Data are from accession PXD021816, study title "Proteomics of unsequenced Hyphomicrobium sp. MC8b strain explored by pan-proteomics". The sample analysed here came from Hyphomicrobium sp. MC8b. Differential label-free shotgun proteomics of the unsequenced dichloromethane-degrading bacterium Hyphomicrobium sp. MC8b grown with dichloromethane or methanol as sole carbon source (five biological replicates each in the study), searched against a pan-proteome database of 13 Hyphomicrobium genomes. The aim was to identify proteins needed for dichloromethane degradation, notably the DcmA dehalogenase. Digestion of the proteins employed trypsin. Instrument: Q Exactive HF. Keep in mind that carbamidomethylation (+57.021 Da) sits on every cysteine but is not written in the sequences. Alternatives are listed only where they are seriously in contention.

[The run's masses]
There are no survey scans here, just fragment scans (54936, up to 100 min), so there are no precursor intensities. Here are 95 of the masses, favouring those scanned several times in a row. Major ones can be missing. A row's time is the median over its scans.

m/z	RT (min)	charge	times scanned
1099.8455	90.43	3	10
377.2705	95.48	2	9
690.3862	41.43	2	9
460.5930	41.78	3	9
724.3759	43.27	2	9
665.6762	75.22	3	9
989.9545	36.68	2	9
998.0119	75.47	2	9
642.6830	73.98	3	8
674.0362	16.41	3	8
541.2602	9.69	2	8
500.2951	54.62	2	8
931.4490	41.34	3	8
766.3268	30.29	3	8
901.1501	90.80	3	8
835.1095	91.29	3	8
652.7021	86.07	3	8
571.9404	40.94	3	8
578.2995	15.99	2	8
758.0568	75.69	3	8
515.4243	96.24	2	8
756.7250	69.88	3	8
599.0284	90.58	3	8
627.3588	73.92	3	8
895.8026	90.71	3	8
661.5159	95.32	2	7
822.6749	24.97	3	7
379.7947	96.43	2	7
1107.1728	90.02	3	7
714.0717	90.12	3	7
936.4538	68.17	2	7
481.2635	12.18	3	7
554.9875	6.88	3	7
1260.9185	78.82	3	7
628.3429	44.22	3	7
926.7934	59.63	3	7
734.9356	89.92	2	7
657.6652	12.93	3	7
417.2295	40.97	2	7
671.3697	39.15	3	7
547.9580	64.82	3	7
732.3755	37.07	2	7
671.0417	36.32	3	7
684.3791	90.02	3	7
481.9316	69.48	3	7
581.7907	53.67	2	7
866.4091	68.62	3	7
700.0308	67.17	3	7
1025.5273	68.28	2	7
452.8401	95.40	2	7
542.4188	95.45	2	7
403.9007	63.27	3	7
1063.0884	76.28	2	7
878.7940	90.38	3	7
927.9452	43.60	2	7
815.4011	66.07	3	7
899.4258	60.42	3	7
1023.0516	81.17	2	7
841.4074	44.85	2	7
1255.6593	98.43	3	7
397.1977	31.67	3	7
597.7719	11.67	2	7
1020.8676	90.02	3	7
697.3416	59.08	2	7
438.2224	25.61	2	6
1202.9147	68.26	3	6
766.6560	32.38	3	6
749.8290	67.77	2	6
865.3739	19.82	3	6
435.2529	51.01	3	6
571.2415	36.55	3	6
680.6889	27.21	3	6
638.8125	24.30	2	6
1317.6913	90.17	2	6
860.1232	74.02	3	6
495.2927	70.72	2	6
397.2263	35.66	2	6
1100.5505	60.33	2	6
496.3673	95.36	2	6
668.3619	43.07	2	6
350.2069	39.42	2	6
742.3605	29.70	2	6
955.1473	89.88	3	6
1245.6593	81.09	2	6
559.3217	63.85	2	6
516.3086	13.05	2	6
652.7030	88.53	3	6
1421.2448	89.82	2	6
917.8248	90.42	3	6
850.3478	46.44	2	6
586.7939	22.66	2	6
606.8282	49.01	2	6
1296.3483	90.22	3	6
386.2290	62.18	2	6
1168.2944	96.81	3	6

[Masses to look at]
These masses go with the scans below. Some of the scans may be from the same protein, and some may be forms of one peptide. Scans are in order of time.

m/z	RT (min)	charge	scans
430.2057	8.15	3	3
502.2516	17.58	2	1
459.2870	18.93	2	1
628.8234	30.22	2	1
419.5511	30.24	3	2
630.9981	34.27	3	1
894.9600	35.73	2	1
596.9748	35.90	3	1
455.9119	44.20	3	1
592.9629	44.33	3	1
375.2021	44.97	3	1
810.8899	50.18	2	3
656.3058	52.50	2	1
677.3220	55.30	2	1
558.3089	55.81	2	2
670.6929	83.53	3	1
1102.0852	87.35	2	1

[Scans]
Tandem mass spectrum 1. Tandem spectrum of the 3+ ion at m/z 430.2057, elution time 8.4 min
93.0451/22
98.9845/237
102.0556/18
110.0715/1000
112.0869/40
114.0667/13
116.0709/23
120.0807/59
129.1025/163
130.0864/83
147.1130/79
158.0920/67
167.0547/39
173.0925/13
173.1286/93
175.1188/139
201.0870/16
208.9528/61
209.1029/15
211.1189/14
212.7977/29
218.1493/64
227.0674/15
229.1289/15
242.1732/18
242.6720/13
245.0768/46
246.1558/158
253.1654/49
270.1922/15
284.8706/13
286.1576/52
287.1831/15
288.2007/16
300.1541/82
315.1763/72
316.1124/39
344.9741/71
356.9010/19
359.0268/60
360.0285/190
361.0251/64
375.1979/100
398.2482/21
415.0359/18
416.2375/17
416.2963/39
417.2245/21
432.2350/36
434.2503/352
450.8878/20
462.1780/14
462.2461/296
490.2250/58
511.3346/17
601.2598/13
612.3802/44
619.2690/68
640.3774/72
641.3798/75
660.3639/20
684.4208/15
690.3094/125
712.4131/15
Fragment annotation: 175.1188 = y1 +R; 246.1558 = y2 +A; 375.1979 = y3 +E; 490.2250 = y4 +D; 619.2690 = y5 +E; 690.3094 = y6 +A; 315.1763 = b3 +RAS; 158.0920 = b3^2; 462.2461 = b4 +F; 300.1541 = b5^2 +H; 229.1289 = y2-NH3; 601.2598 = y5-H2O; 211.1189 = b2-NH3; 287.1831 = a3; 434.2503 = a4; 173.0925 = int(AE-CO); 201.0870 = int(AE); 209.1029 = int(HA); 227.0674 = int(ED-H2O); 245.0768 = int(ED); 316.1124 = int(AED); 102.0556 = immonium E; 110.0715 = immonium H; 112.0869 = immonium R-NH3; 120.0807 = immonium F
Suggested sequence: RASFHAEDEAR, secure
Protein: Dihydroorotase (SAMN04488557_2139, A0A1I7NGT0, Hyphomicrobium facile)

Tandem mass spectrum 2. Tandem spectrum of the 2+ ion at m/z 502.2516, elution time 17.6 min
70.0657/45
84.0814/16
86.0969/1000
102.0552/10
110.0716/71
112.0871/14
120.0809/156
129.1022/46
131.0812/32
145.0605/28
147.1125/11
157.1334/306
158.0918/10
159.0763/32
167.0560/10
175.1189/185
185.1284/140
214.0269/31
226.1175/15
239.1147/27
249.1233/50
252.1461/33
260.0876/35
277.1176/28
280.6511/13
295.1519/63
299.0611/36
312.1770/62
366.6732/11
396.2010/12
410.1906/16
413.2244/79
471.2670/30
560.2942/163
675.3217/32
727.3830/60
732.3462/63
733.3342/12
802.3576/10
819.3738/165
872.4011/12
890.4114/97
Fragment annotation: 175.1189 = y1 +R; 312.1770 = y2 +H; 413.2244 = y3 +T; 560.2942 = y4 +F; 280.6511 = y4^2; 675.3217 = y5 +D; 732.3462 = y6 +G; 366.6732 = y6^2; 819.3738 = y7 +S; 410.1906 = y7^2; 890.4114 = y8 +A; 185.1284 = b2 +IA; 158.0918 = y1-NH3; 295.1519 = y2-NH3; 396.2010 = y3-NH3; 872.4011 = y8-H2O; 157.1334 = a2; 131.0812 = int(AS-CO); 145.0605 = int(SG); 159.0763 = int(AS); 239.1147 = int(TH); 249.1233 = int(FT); 260.0876 = int(SGD); 86.0969 = immonium L/I; 110.0716 = immonium H; 112.0871 = immonium R-NH3; 120.0809 = immonium F
Suggested sequence: IASGDFTHR, secure
Protein: Methyl-accepting chemotaxis protein (SAMN04488557_3038, A0A1I7NRD2, Hyphomicrobium facile)

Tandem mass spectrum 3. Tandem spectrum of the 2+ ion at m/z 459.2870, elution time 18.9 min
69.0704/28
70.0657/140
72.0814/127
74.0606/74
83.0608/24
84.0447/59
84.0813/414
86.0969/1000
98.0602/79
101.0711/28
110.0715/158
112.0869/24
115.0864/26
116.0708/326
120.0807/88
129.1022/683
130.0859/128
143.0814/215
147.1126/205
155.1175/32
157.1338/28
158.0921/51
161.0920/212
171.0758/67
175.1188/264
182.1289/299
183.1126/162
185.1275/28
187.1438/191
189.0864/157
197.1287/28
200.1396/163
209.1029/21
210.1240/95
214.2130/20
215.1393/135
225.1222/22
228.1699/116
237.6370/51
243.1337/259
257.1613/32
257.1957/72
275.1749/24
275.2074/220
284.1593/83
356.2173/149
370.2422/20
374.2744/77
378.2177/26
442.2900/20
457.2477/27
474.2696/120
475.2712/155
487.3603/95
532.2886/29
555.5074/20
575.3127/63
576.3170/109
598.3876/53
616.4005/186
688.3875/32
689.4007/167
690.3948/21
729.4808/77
Fragment annotation: 147.1126 = y1 +K; 275.2074 = y2 +K; 374.2744 = y3 +V; 487.3603 = y4 +L; 616.4005 = y5 +E; 729.4808 = y6 +I; 189.0864 = b2 +ST; 129.1022 = y1-H2O; 130.0859 = y1-NH3; 257.1957 = y2-H2O; 598.3876 = y5-H2O; 171.0758 = b2-H2O; 284.1593 = b3-H2O; 161.0920 = a2; 356.2173 = int(IEL); 72.0814 = immonium V; 74.0606 = immonium T; 84.0447 = immonium E-H2O; 84.0813 = immonium K-NH3; 86.0969 = immonium L/I
Suggested sequence: STIELVKK, secure
Protein: Methyl-accepting chemotaxis protein (SAMN04488557_3038, A0A1I7NRD2, Hyphomicrobium facile)

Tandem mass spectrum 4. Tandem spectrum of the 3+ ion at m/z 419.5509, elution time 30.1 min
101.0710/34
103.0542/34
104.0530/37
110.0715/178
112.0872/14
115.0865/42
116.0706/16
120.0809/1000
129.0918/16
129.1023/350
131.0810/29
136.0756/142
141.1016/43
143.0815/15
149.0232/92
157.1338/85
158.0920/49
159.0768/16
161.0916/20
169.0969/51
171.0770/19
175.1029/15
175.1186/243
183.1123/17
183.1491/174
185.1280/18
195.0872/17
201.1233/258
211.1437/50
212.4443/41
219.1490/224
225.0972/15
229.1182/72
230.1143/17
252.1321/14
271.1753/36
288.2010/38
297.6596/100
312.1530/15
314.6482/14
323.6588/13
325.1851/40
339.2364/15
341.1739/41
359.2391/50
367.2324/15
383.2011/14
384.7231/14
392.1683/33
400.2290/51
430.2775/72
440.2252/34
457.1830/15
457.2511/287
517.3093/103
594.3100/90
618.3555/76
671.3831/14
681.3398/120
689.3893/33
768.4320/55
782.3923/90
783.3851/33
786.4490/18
Fragment annotation: 175.1186 = y1 +R; 400.2290 = y3 +PQ; 457.2511 = y4 +G; 594.3100 = y5 +H; 297.6596 = y5^2; 681.3398 = y6 +S; 341.1739 = y6^2; 782.3923 = y7 +T; 158.0920 = y1-NH3; 383.2011 = y3-NH3; 440.2252 = y4-NH3; 219.1490 = a2; 195.0872 = int(HG); 201.1233 = int(DL-CO); 225.0972 = int(SH); 229.1182 = int(DL); 101.0710 = immonium Q; 110.0715 = immonium H; 112.0872 = immonium R-NH3; 120.0809 = immonium F
Suggested sequence: FVDLTSHGPQR, secure
Protein: Dihydroorotase (SAMN04488557_2139, A0A1I7NGT0, Hyphomicrobium facile)

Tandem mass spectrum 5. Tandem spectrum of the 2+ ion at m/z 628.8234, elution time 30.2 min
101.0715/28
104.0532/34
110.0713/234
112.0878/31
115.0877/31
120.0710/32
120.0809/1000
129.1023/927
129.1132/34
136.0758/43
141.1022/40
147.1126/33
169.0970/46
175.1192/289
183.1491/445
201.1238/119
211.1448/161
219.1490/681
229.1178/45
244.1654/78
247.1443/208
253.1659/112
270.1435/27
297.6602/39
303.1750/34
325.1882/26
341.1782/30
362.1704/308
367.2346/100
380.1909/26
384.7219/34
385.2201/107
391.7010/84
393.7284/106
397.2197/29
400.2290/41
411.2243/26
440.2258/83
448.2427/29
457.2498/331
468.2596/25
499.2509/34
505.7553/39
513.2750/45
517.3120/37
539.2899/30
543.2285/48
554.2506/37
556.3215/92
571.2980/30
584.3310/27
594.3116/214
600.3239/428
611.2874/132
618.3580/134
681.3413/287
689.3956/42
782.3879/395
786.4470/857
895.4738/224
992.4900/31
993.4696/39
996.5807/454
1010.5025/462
The same neutral mass as scan 4, at another charge and at about the same time. Shared peaks include scan 4's y1, y3, y4, y5, y5^2, y6, y6^2 and y7.
Fragment annotation: 175.1192 = y1 +R; 303.1750 = y2 +Q; 400.2290 = y3 +P; 457.2498 = y4 +G; 594.3116 = y5 +H; 297.6602 = y5^2; 681.3413 = y6 +S; 341.1782 = y6^2; 782.3879 = y7 +T; 391.7010 = y7^2; 895.4738 = y8 +L; 448.2427 = y8^2; 1010.5025 = y9 +D; 505.7553 = y9^2; 247.1443 = b2 +FV; 362.1704 = b3 +D; 440.2258 = y4-NH3; 992.4900 = y9-H2O; 993.4696 = y9-NH3; 219.1490 = a2; 201.1238 = int(DL-CO); 229.1178 = int(DL); 101.0715 = immonium Q; 110.0713 = immonium H; 112.0878 = immonium R-NH3; 120.0809 = immonium F; 129.1132 = immonium R
Suggested sequence: FVDLTSHGPQR, secure
Protein: Dihydroorotase (SAMN04488557_2139, A0A1I7NGT0, Hyphomicrobium facile)

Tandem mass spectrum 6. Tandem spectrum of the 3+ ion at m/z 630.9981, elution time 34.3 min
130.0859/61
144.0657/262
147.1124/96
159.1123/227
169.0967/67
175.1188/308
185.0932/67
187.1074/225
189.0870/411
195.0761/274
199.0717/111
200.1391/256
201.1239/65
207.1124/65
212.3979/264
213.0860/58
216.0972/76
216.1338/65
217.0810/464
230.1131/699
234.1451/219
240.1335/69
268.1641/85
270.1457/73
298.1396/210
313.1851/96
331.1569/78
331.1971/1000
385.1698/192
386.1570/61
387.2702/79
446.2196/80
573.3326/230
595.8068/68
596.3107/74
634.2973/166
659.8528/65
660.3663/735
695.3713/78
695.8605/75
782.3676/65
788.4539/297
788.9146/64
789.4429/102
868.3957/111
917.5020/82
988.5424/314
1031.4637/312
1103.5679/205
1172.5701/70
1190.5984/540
Fragment annotation: 175.1188 = y1 +R; 387.2702 = y3 +IV; 573.3326 = y5 +GE; 660.3663 = y6 +S; 788.4539 = y7 +K; 917.5020 = y8 +E; 988.5424 = y9 +A; 1103.5679 = y10 +D; 213.0860 = b2-H2O
Suggested sequence: ETVSTAKADAEKSGEIVR, probable
Protein: Methyl-accepting chemotaxis protein (SAMN04488557_3038, A0A1I7NRD2, Hyphomicrobium facile)

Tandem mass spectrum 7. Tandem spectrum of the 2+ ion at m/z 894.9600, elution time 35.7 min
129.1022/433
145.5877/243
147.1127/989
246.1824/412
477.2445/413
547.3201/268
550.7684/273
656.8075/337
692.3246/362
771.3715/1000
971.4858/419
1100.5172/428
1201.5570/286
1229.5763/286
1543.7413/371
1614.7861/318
Fragment annotation: 147.1127 = y1 +K; 246.1824 = y2 +V; 771.3715 = b7; 971.4858 = b9 +SL; 1100.5172 = b10 +E; 550.7684 = b10^2; 1229.5763 = b11 +E; 1543.7413 = b15; 129.1022 = y1-H2O; 1614.7861 = y16-H2O; 477.2445 = b9-H2O^2; 656.8075 = b12-H2O^2; 692.3246 = b13-H2O^2
Suggested sequence: RTENQAASLEETAAAVK, probable
Protein: Methyl-accepting chemotaxis protein (SAMN04488557_3038, A0A1I7NRD2, Hyphomicrobium facile) (or a close relative)

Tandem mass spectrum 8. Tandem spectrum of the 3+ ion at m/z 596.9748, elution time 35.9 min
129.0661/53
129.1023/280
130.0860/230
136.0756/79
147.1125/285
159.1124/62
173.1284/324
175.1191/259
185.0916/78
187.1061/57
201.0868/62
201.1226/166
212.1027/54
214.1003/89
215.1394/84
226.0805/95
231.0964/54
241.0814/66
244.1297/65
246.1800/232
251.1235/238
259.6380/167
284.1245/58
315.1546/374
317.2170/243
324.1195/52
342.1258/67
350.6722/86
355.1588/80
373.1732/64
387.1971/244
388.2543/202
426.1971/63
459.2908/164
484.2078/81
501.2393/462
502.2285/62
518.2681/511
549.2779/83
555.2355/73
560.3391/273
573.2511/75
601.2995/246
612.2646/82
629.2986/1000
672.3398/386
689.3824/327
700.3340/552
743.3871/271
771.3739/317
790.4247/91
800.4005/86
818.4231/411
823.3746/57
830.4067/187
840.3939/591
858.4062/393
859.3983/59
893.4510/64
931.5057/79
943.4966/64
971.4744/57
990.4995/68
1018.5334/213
Same neutral mass as scan 7, at another charge and at about the same time. Shared peaks include that scan's b7, y1 and y2.
Fragment annotation: 147.1125 = y1 +K; 246.1800 = y2 +V; 317.2170 = y3 +A; 159.1124 = y3^2; 388.2543 = y4 +A; 459.2908 = y5 +A; 560.3391 = y6 +T; 689.3824 = y7 +E; 818.4231 = y8 +E; 931.5057 = y9 +L; 1018.5334 = y10 +S; 387.1971 = b3 +RTE; 501.2393 = b4 +N; 251.1235 = b4^2; 629.2986 = b5 +Q; 315.1546 = b5^2; 700.3340 = b6 +A; 350.6722 = b6^2; 771.3739 = b7 +A; 858.4062 = b8 +S; 129.1023 = y1-H2O; 130.0860 = y1-NH3; 840.3939 = b8-H2O; 601.2995 = a5; 672.3398 = a6; 830.4067 = a8; 173.1284 = int(SL-CO); 201.1226 = int(SL); 231.0964 = int(TE); 244.1297 = int(TAA); 373.1732 = int(ETAA)
Suggested sequence: RTENQAASLEETAAAVK, secure
Protein: Methyl-accepting chemotaxis protein (SAMN04488557_3038, A0A1I7NRD2, Hyphomicrobium facile) (or a close relative)

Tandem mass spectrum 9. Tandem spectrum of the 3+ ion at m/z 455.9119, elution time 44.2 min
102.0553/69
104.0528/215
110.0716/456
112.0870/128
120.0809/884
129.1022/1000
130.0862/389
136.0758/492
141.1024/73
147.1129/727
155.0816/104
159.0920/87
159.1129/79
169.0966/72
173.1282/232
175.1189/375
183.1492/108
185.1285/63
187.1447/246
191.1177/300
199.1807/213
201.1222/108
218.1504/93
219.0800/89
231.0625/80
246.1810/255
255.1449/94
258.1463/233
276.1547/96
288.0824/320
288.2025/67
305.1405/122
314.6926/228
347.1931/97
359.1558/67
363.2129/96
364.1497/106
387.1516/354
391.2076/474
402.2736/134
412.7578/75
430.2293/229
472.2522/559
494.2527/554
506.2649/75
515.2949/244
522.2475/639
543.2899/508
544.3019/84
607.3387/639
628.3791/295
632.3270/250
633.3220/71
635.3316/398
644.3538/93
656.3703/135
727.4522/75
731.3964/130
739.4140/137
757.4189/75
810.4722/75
Fragment annotation: 147.1129 = y1 +K; 246.1810 = y2 +V; 173.1282 = y3^2 +V; 402.2736 = y4 +G; 632.3270 = y6 +DD; 731.3964 = y7 +V; 391.2076 = b3 +RYA; 522.2475 = b4 +M; 635.3316 = b5 +L; 129.1022 = y1-H2O; 130.0862 = y1-NH3; 363.2129 = a3; 494.2527 = a4; 607.3387 = a5; 288.0824 = int(DDG); 387.1516 = int(VDDG); 104.0528 = immonium M; 112.0870 = immonium R-NH3; 136.0758 = immonium Y
Suggested sequence: RYAMLVDDGVVK, secure
Protein: Glutathione-dependent peroxiredoxin (SAMN04488557_2871, A0A1I7NQE0, Hyphomicrobium facile) (or a close relative)

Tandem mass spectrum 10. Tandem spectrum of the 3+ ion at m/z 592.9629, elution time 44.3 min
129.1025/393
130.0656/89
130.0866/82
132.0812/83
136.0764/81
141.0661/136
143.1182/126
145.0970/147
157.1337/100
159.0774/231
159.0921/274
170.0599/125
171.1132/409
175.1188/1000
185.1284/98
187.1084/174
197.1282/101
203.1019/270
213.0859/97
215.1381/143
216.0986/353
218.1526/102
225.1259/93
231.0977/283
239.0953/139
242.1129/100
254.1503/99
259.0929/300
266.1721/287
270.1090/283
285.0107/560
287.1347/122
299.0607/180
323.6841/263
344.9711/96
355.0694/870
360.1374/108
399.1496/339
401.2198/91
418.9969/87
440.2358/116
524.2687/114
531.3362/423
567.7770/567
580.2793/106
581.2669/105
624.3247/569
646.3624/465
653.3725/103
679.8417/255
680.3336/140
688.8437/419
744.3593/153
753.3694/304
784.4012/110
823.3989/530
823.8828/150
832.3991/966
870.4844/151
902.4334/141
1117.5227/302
Fragment annotation: 175.1188 = y1 +R; 531.3362 = y4 +LSR; 266.1721 = y4^2; 646.3624 = y5 +D; 323.6841 = y5^2; 524.2687 = y9^2; 567.7770 = y10^2 +S; 624.3247 = y11^2 +I; 688.8437 = y12^2 +E; 753.3694 = y13^2 +E; 832.3991 = y15^2 +GT; 171.1132 = b2 +LG; 401.2198 = y3-NH3; 744.3593 = y6-NH3; 902.4334 = y8-NH3; 1117.5227 = y10-NH3; 679.8417 = y12-H2O^2; 680.3336 = y12-NH3^2; 823.3989 = y15-H2O^2; 823.8828 = y15-NH3^2; 254.1503 = b3-H2O; 143.1182 = a2; 141.0661 = int(GT-H2O); 159.0774 = int(GT); 203.1019 = int(TE-CO); 213.0859 = int(TE-H2O); 216.0986 = int(SQ); 231.0977 = int(TE); 259.0929 = int(EE); 287.1347 = int(SQA)
Suggested sequence: LGTEEISQASDDLSRR, secure
Protein: Methyl-accepting chemotaxis protein (SAMN04488557_3038, A0A1I7NRD2, Hyphomicrobium facile)

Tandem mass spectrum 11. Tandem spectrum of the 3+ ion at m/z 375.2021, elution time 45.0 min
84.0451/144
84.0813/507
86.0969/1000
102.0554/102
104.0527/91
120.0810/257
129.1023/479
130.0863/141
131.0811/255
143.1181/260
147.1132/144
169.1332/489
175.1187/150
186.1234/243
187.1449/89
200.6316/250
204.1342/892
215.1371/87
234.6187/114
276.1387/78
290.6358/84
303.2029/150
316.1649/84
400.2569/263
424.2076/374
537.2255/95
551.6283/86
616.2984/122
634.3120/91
Fragment annotation: no assignments
Suggested sequence: no peptide assigned

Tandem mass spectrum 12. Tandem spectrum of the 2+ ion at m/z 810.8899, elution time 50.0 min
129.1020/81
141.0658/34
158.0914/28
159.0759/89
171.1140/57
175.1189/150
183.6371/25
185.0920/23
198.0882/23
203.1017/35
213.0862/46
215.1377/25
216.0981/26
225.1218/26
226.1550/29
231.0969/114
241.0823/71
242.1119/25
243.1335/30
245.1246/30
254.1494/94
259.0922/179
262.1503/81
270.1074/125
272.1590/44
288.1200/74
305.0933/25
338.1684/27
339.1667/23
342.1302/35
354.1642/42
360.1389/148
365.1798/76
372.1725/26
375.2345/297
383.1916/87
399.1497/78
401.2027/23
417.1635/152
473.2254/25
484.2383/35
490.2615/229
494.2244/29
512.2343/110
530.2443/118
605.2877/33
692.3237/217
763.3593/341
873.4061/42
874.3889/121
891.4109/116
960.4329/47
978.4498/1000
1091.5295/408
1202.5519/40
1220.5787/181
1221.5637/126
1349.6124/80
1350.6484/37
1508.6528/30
Compared with scan 10, this peptide measures about 156.10 Da lighter. Recurring here: scan 10's b2 and y1. Moved by the same mass: scan 10's y4 to 375.2345 (y3 here), y5 to 490.2615 (y4 here).
Fragment annotation: 175.1189 = y1 +R; 262.1503 = y2 +S; 375.2345 = y3 +L; 490.2615 = y4 +D; 605.2877 = y5 +D; 692.3237 = y6 +S; 763.3593 = y7 +A; 891.4109 = y8 +Q; 978.4498 = y9 +S; 1091.5295 = y10 +I; 1220.5787 = y11 +E; 1349.6124 = y12 +E; 171.1140 = b2 +LG; 272.1590 = b3 +T; 401.2027 = b4 +E; 530.2443 = b5 +E; 158.0914 = y1-NH3; 245.1246 = y2-NH3; 873.4061 = y8-H2O; 874.3889 = y8-NH3; 960.4329 = y9-H2O; 1202.5519 = y11-H2O; 254.1494 = b3-H2O; 383.1916 = b4-H2O; 512.2343 = b5-H2O; 141.0658 = int(GT-H2O); 159.0759 = int(GT); 198.0882 = int(SQ-H2O); 203.1017 = int(TE-CO); 213.0862 = int(TE-H2O); 215.1377 = int(EI-CO); 216.0981 = int(SQ); 225.1218 = int(EI-H2O); 231.0969 = int(TE); 241.0823 = int(EE-H2O); 243.1335 = int(EI); 259.0922 = int(EE); 270.1074 = int(GTE-H2O); 288.1200 = int(GTE); 342.1302 = int(TEE-H2O); 360.1389 = int(TEE); 417.1635 = int(GTEE); 473.2254 = int(TEEI)
Suggested sequence: LGTEEISQASDDLSR, secure
Protein: Methyl-accepting chemotaxis protein (SAMN04488557_3038, A0A1I7NRD2, Hyphomicrobium facile)

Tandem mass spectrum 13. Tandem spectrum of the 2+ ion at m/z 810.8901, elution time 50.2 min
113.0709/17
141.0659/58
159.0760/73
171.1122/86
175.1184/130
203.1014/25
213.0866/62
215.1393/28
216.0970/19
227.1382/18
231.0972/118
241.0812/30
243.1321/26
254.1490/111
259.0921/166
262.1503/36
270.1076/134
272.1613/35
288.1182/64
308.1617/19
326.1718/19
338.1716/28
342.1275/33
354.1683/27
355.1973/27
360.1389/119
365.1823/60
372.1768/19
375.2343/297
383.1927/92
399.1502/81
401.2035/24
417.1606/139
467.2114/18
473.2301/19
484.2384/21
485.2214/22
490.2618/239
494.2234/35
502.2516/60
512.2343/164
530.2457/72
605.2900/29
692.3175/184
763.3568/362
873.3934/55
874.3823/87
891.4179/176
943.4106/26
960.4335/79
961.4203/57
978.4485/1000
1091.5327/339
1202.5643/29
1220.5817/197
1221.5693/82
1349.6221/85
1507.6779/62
Same precursor as scan 12 and at about the same time. Shared peaks include that scan's y5, y6, y7, y8, y9, y10, y11 and y12.
Fragment annotation: 175.1184 = y1 +R; 262.1503 = y2 +S; 375.2343 = y3 +L; 490.2618 = y4 +D; 605.2900 = y5 +D; 692.3175 = y6 +S; 763.3568 = y7 +A; 891.4179 = y8 +Q; 978.4485 = y9 +S; 1091.5327 = y10 +I; 1220.5817 = y11 +E; 1349.6221 = y12 +E; 1507.6779 = y14 +GT; 171.1122 = b2 +LG; 272.1613 = b3 +T; 401.2035 = b4 +E; 530.2457 = b5 +E; 473.2301 = y4-NH3; 874.3823 = y8-NH3; 960.4335 = y9-H2O; 961.4203 = y9-NH3; 1202.5643 = y11-H2O; 254.1490 = b3-H2O; 383.1927 = b4-H2O; 512.2343 = b5-H2O; 502.2516 = a5; 141.0659 = int(GT-H2O); 159.0760 = int(GT); 203.1014 = int(TE-CO); 213.0866 = int(TE-H2O); 215.1393 = int(EI-CO); 216.0970 = int(SQ); 231.0972 = int(TE); 241.0812 = int(EE-H2O); 243.1321 = int(EI); 259.0921 = int(EE); 270.1076 = int(GTE-H2O); 288.1182 = int(GTE); 342.1275 = int(TEE-H2O); 354.1683 = int(EEI-H2O); 360.1389 = int(TEE); 372.1768 = int(EEI); 417.1606 = int(GTEE)
Suggested sequence: LGTEEISQASDDLSR, secure
Protein: Methyl-accepting chemotaxis protein (SAMN04488557_3038, A0A1I7NRD2, Hyphomicrobium facile)

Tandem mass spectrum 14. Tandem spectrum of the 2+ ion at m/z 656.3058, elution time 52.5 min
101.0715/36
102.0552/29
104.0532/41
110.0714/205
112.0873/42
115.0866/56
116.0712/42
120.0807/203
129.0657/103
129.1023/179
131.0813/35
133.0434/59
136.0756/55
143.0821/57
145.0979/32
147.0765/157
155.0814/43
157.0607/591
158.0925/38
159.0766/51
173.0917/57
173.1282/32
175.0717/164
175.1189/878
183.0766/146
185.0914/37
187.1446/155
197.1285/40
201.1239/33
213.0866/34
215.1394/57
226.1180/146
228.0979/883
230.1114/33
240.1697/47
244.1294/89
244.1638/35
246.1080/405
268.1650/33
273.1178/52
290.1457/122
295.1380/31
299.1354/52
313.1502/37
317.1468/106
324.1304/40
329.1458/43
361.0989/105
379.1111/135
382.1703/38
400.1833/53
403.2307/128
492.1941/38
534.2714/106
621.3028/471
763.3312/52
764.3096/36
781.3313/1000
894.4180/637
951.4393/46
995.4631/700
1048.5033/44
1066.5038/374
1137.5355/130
Fragment annotation: 175.1189 = y1 +R; 290.1457 = y2 +D; 403.2307 = y3 +I; 534.2714 = y4 +M; 621.3028 = y5 +S; 781.3313 = y6 +C; 894.4180 = y7 +L; 995.4631 = y8 +T; 1066.5038 = y9 +A; 1137.5355 = y10 +A; 175.0717 = b2 +SS; 246.1080 = b3 +A; 317.1468 = b4 +A; 158.0925 = y1-NH3; 273.1178 = y2-NH3; 764.3096 = y6-NH3; 157.0607 = b2-H2O; 228.0979 = b3-H2O; 299.1354 = b4-H2O; 400.1833 = b5-H2O; 147.0765 = a2; 115.0866 = int(AA-CO); 131.0813 = int(SA-CO); 143.0821 = int(AA); 145.0979 = int(AT-CO); 155.0814 = int(AT-H2O); 159.0766 = int(SA); 173.0917 = int(AT); 187.1446 = int(TL-CO); 197.1285 = int(TL-H2O); 215.1394 = int(TL); 226.1180 = int(AAT-H2O); 230.1114 = int(SAA); 244.1294 = int(AAT); 361.0989 = int(CSM-H2O); 379.1111 = int(CSM); 492.1941 = int(LCSM); 104.0532 = immonium M; 112.0873 = immonium R-NH3; 133.0434 = immonium C(cam)
Suggested sequence: SSAATLCSMIDR, secure
Protein: Glutathione-dependent peroxiredoxin (SAMN04488557_2871, A0A1I7NQE0, Hyphomicrobium facile)

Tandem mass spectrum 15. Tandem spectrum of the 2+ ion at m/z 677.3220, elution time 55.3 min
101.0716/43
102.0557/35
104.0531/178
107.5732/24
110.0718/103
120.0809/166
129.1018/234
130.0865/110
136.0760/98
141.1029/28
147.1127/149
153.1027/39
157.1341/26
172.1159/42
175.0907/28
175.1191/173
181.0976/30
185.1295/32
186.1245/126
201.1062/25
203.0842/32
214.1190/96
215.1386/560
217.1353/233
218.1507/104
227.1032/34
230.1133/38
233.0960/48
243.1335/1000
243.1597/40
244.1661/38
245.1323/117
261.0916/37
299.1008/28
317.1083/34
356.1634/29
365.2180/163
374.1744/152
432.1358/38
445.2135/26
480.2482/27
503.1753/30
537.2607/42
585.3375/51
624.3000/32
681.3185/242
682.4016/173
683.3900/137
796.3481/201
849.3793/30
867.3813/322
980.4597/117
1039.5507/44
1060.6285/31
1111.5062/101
Fragment annotation: 147.1127 = y1 +K; 218.1507 = y2 +A; 365.2180 = y3 +F; 480.2482 = y4 +D; 537.2607 = y5 +G; 624.3000 = y6 +S; 681.3185 = y7 +G; 796.3481 = y8 +D; 867.3813 = y9 +A; 980.4597 = y10 +L; 1111.5062 = y11 +M; 243.1335 = b2 +IE; 374.1744 = b3 +M; 129.1018 = y1-H2O; 130.0865 = y1-NH3; 849.3793 = y9-H2O; 356.1634 = b3-H2O; 215.1386 = a2; 157.1341 = int(LA-CO); 185.1295 = int(LA); 217.1353 = int(ML-CO); 233.0960 = int(EM-CO); 245.1323 = int(ML); 261.0916 = int(EM); 317.1083 = int(DGSG); 445.2135 = int(EMLA); 102.0557 = immonium E; 104.0531 = immonium M; 120.0809 = immonium F
Suggested sequence: IEMLADGSGDFAK, secure
Protein: Glutathione-dependent peroxiredoxin (SAMN04488557_2871, A0A1I7NQE0, Hyphomicrobium facile)

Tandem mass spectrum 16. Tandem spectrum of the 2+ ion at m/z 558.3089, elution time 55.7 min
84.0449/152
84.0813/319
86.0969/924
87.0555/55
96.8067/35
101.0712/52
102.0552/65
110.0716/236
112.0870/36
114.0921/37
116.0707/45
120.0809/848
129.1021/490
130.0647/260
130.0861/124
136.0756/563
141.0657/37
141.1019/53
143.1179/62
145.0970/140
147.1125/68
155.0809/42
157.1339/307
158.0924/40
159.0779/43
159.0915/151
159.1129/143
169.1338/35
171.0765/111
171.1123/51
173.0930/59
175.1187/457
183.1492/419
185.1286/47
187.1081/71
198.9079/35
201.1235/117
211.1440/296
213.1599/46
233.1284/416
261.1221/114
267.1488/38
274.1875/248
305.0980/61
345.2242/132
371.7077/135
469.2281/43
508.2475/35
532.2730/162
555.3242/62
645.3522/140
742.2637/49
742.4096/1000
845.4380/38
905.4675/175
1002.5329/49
Fragment annotation: 175.1187 = y1 +R; 274.1875 = y2 +V; 532.2730 = y4 +EE; 645.3522 = y5 +I; 742.4096 = y6 +P; 371.7077 = y6^2; 905.4675 = y7 +Y; 1002.5329 = y8 +P; 211.1440 = b2 +LP; 158.0924 = y1-NH3; 183.1492 = a2; 233.1284 = int(PY-CO); 261.1221 = int(PY); 469.2281 = int(PIEE); 84.0449 = immonium E-H2O; 86.0969 = immonium L/I; 102.0552 = immonium E; 112.0870 = immonium R-NH3; 136.0756 = immonium Y
Suggested sequence: LPYPIEEVR, secure

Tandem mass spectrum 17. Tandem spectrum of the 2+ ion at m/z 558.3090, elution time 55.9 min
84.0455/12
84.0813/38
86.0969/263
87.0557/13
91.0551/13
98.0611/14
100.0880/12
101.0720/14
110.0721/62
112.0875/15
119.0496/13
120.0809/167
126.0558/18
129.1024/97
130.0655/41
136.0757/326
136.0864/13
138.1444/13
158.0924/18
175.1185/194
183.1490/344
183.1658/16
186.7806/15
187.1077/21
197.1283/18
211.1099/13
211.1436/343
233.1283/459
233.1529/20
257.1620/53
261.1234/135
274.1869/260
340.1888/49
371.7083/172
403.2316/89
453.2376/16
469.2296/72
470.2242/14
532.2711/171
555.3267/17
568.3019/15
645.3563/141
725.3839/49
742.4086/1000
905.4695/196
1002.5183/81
The same precursor as scan 16 and at about the same time. The peaks in common include that scan's y1, y2, y4, y5, y6, y6^2, y7 and y8.
Fragment annotation: 175.1185 = y1 +R; 274.1869 = y2 +V; 403.2316 = y3 +E; 532.2711 = y4 +E; 645.3563 = y5 +I; 742.4086 = y6 +P; 371.7083 = y6^2; 905.4695 = y7 +Y; 453.2376 = y7^2; 1002.5183 = y8 +P; 211.1436 = b2 +LP; 158.0924 = y1-NH3; 257.1620 = y2-NH3; 725.3839 = y6-NH3; 183.1490 = a2; 233.1283 = int(PY-CO); 261.1234 = int(PY); 340.1888 = int(PIE); 469.2296 = int(PIEE); 84.0455 = immonium E-H2O; 86.0969 = immonium L/I; 112.0875 = immonium R-NH3; 136.0757 = immonium Y
Suggested sequence: LPYPIEEVR, secure

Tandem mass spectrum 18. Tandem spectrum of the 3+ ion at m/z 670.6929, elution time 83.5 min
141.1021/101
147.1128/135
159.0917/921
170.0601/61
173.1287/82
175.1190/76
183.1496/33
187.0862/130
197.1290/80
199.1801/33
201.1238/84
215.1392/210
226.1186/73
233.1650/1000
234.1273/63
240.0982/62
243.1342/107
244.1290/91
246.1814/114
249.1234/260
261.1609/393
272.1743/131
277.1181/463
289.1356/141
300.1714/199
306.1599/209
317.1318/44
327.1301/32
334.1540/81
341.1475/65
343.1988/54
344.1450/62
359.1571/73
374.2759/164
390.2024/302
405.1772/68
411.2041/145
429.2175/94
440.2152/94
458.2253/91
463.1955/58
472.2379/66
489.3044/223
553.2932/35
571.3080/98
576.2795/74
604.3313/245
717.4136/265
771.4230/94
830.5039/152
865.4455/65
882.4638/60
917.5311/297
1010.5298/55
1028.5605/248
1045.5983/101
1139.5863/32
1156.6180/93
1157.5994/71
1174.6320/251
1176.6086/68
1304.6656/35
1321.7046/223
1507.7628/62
Fragment annotation: no assignments
Suggested sequence: none found

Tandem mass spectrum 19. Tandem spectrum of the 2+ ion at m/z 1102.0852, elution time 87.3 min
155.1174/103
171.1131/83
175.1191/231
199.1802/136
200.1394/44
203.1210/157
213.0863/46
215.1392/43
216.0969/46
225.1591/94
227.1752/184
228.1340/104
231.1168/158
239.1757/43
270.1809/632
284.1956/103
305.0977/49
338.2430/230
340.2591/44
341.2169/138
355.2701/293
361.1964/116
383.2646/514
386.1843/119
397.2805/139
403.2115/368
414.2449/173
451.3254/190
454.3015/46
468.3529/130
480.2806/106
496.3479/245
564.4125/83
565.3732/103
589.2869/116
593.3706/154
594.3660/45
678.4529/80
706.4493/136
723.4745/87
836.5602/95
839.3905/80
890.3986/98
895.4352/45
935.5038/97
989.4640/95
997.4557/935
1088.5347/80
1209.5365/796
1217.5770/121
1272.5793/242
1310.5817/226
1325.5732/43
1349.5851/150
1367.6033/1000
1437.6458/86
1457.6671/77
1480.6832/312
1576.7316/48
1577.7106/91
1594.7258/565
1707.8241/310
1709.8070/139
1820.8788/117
Fragment annotation: no assignments
Suggested sequence: no reliable match

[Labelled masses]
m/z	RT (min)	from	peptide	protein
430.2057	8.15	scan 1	RASFHAEDEAR	Dihydroorotase (A0A1I7NGT0)
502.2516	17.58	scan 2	IASGDFTHR	Methyl-accepting chemotaxis protein (A0A1I7NRD2)
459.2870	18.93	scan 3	STIELVKK	Methyl-accepting chemotaxis protein (A0A1I7NRD2)
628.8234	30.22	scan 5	FVDLTSHGPQR	Dihydroorotase (A0A1I7NGT0)
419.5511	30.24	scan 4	FVDLTSHGPQR	Dihydroorotase (A0A1I7NGT0)
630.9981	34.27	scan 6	ETVSTAKADAEKSGEIVR	Methyl-accepting chemotaxis protein (A0A1I7NRD2)
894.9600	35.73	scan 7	RTENQAASLEETAAAVK	Methyl-accepting chemotaxis protein (A0A1I7NRD2) (or a close relative)
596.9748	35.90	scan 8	RTENQAASLEETAAAVK	Methyl-accepting chemotaxis protein (A0A1I7NRD2) (or a close relative)
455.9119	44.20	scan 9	RYAMLVDDGVVK	Glutathione-dependent peroxiredoxin (A0A1I7NQE0) (or a close relative)
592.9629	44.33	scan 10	LGTEEISQASDDLSRR	Methyl-accepting chemotaxis protein (A0A1I7NRD2)
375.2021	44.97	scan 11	unknown	-
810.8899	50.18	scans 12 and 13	LGTEEISQASDDLSR	Methyl-accepting chemotaxis protein (A0A1I7NRD2)
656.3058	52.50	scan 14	SSAATLCSMIDR	Glutathione-dependent peroxiredoxin (A0A1I7NQE0)
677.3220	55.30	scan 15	IEMLADGSGDFAK	Glutathione-dependent peroxiredoxin (A0A1I7NQE0)
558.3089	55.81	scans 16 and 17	LPYPIEEVR	-
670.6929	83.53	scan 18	unknown	-
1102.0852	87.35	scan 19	unknown	-

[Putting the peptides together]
- Scans 1, 4 and 5: 2 peptides of Dihydroorotase (SAMN04488557_2139, A0A1I7NGT0, Hyphomicrobium facile). These scans cover residues 178-188 and 350-360 of its 445 residues.
- Scans 2, 3, 6, 7, 8, 10, 12 and 13: 6 peptides of Methyl-accepting chemotaxis protein (SAMN04488557_3038, A0A1I7NRD2, Hyphomicrobium facile). These scans cover residues 381-389, 473-480, 487-518 and 536-553 of its 776 residues. 1 of the peptides could also come from a close relative.
- Scans 9, 14 and 15: 3 peptides of Glutathione-dependent peroxiredoxin (SAMN04488557_2871, A0A1I7NQE0, Hyphomicrobium facile). These scans cover residues 96-108, 127-138 and 152-163 of its 165 residues. 1 of the peptides could also come from a close relative.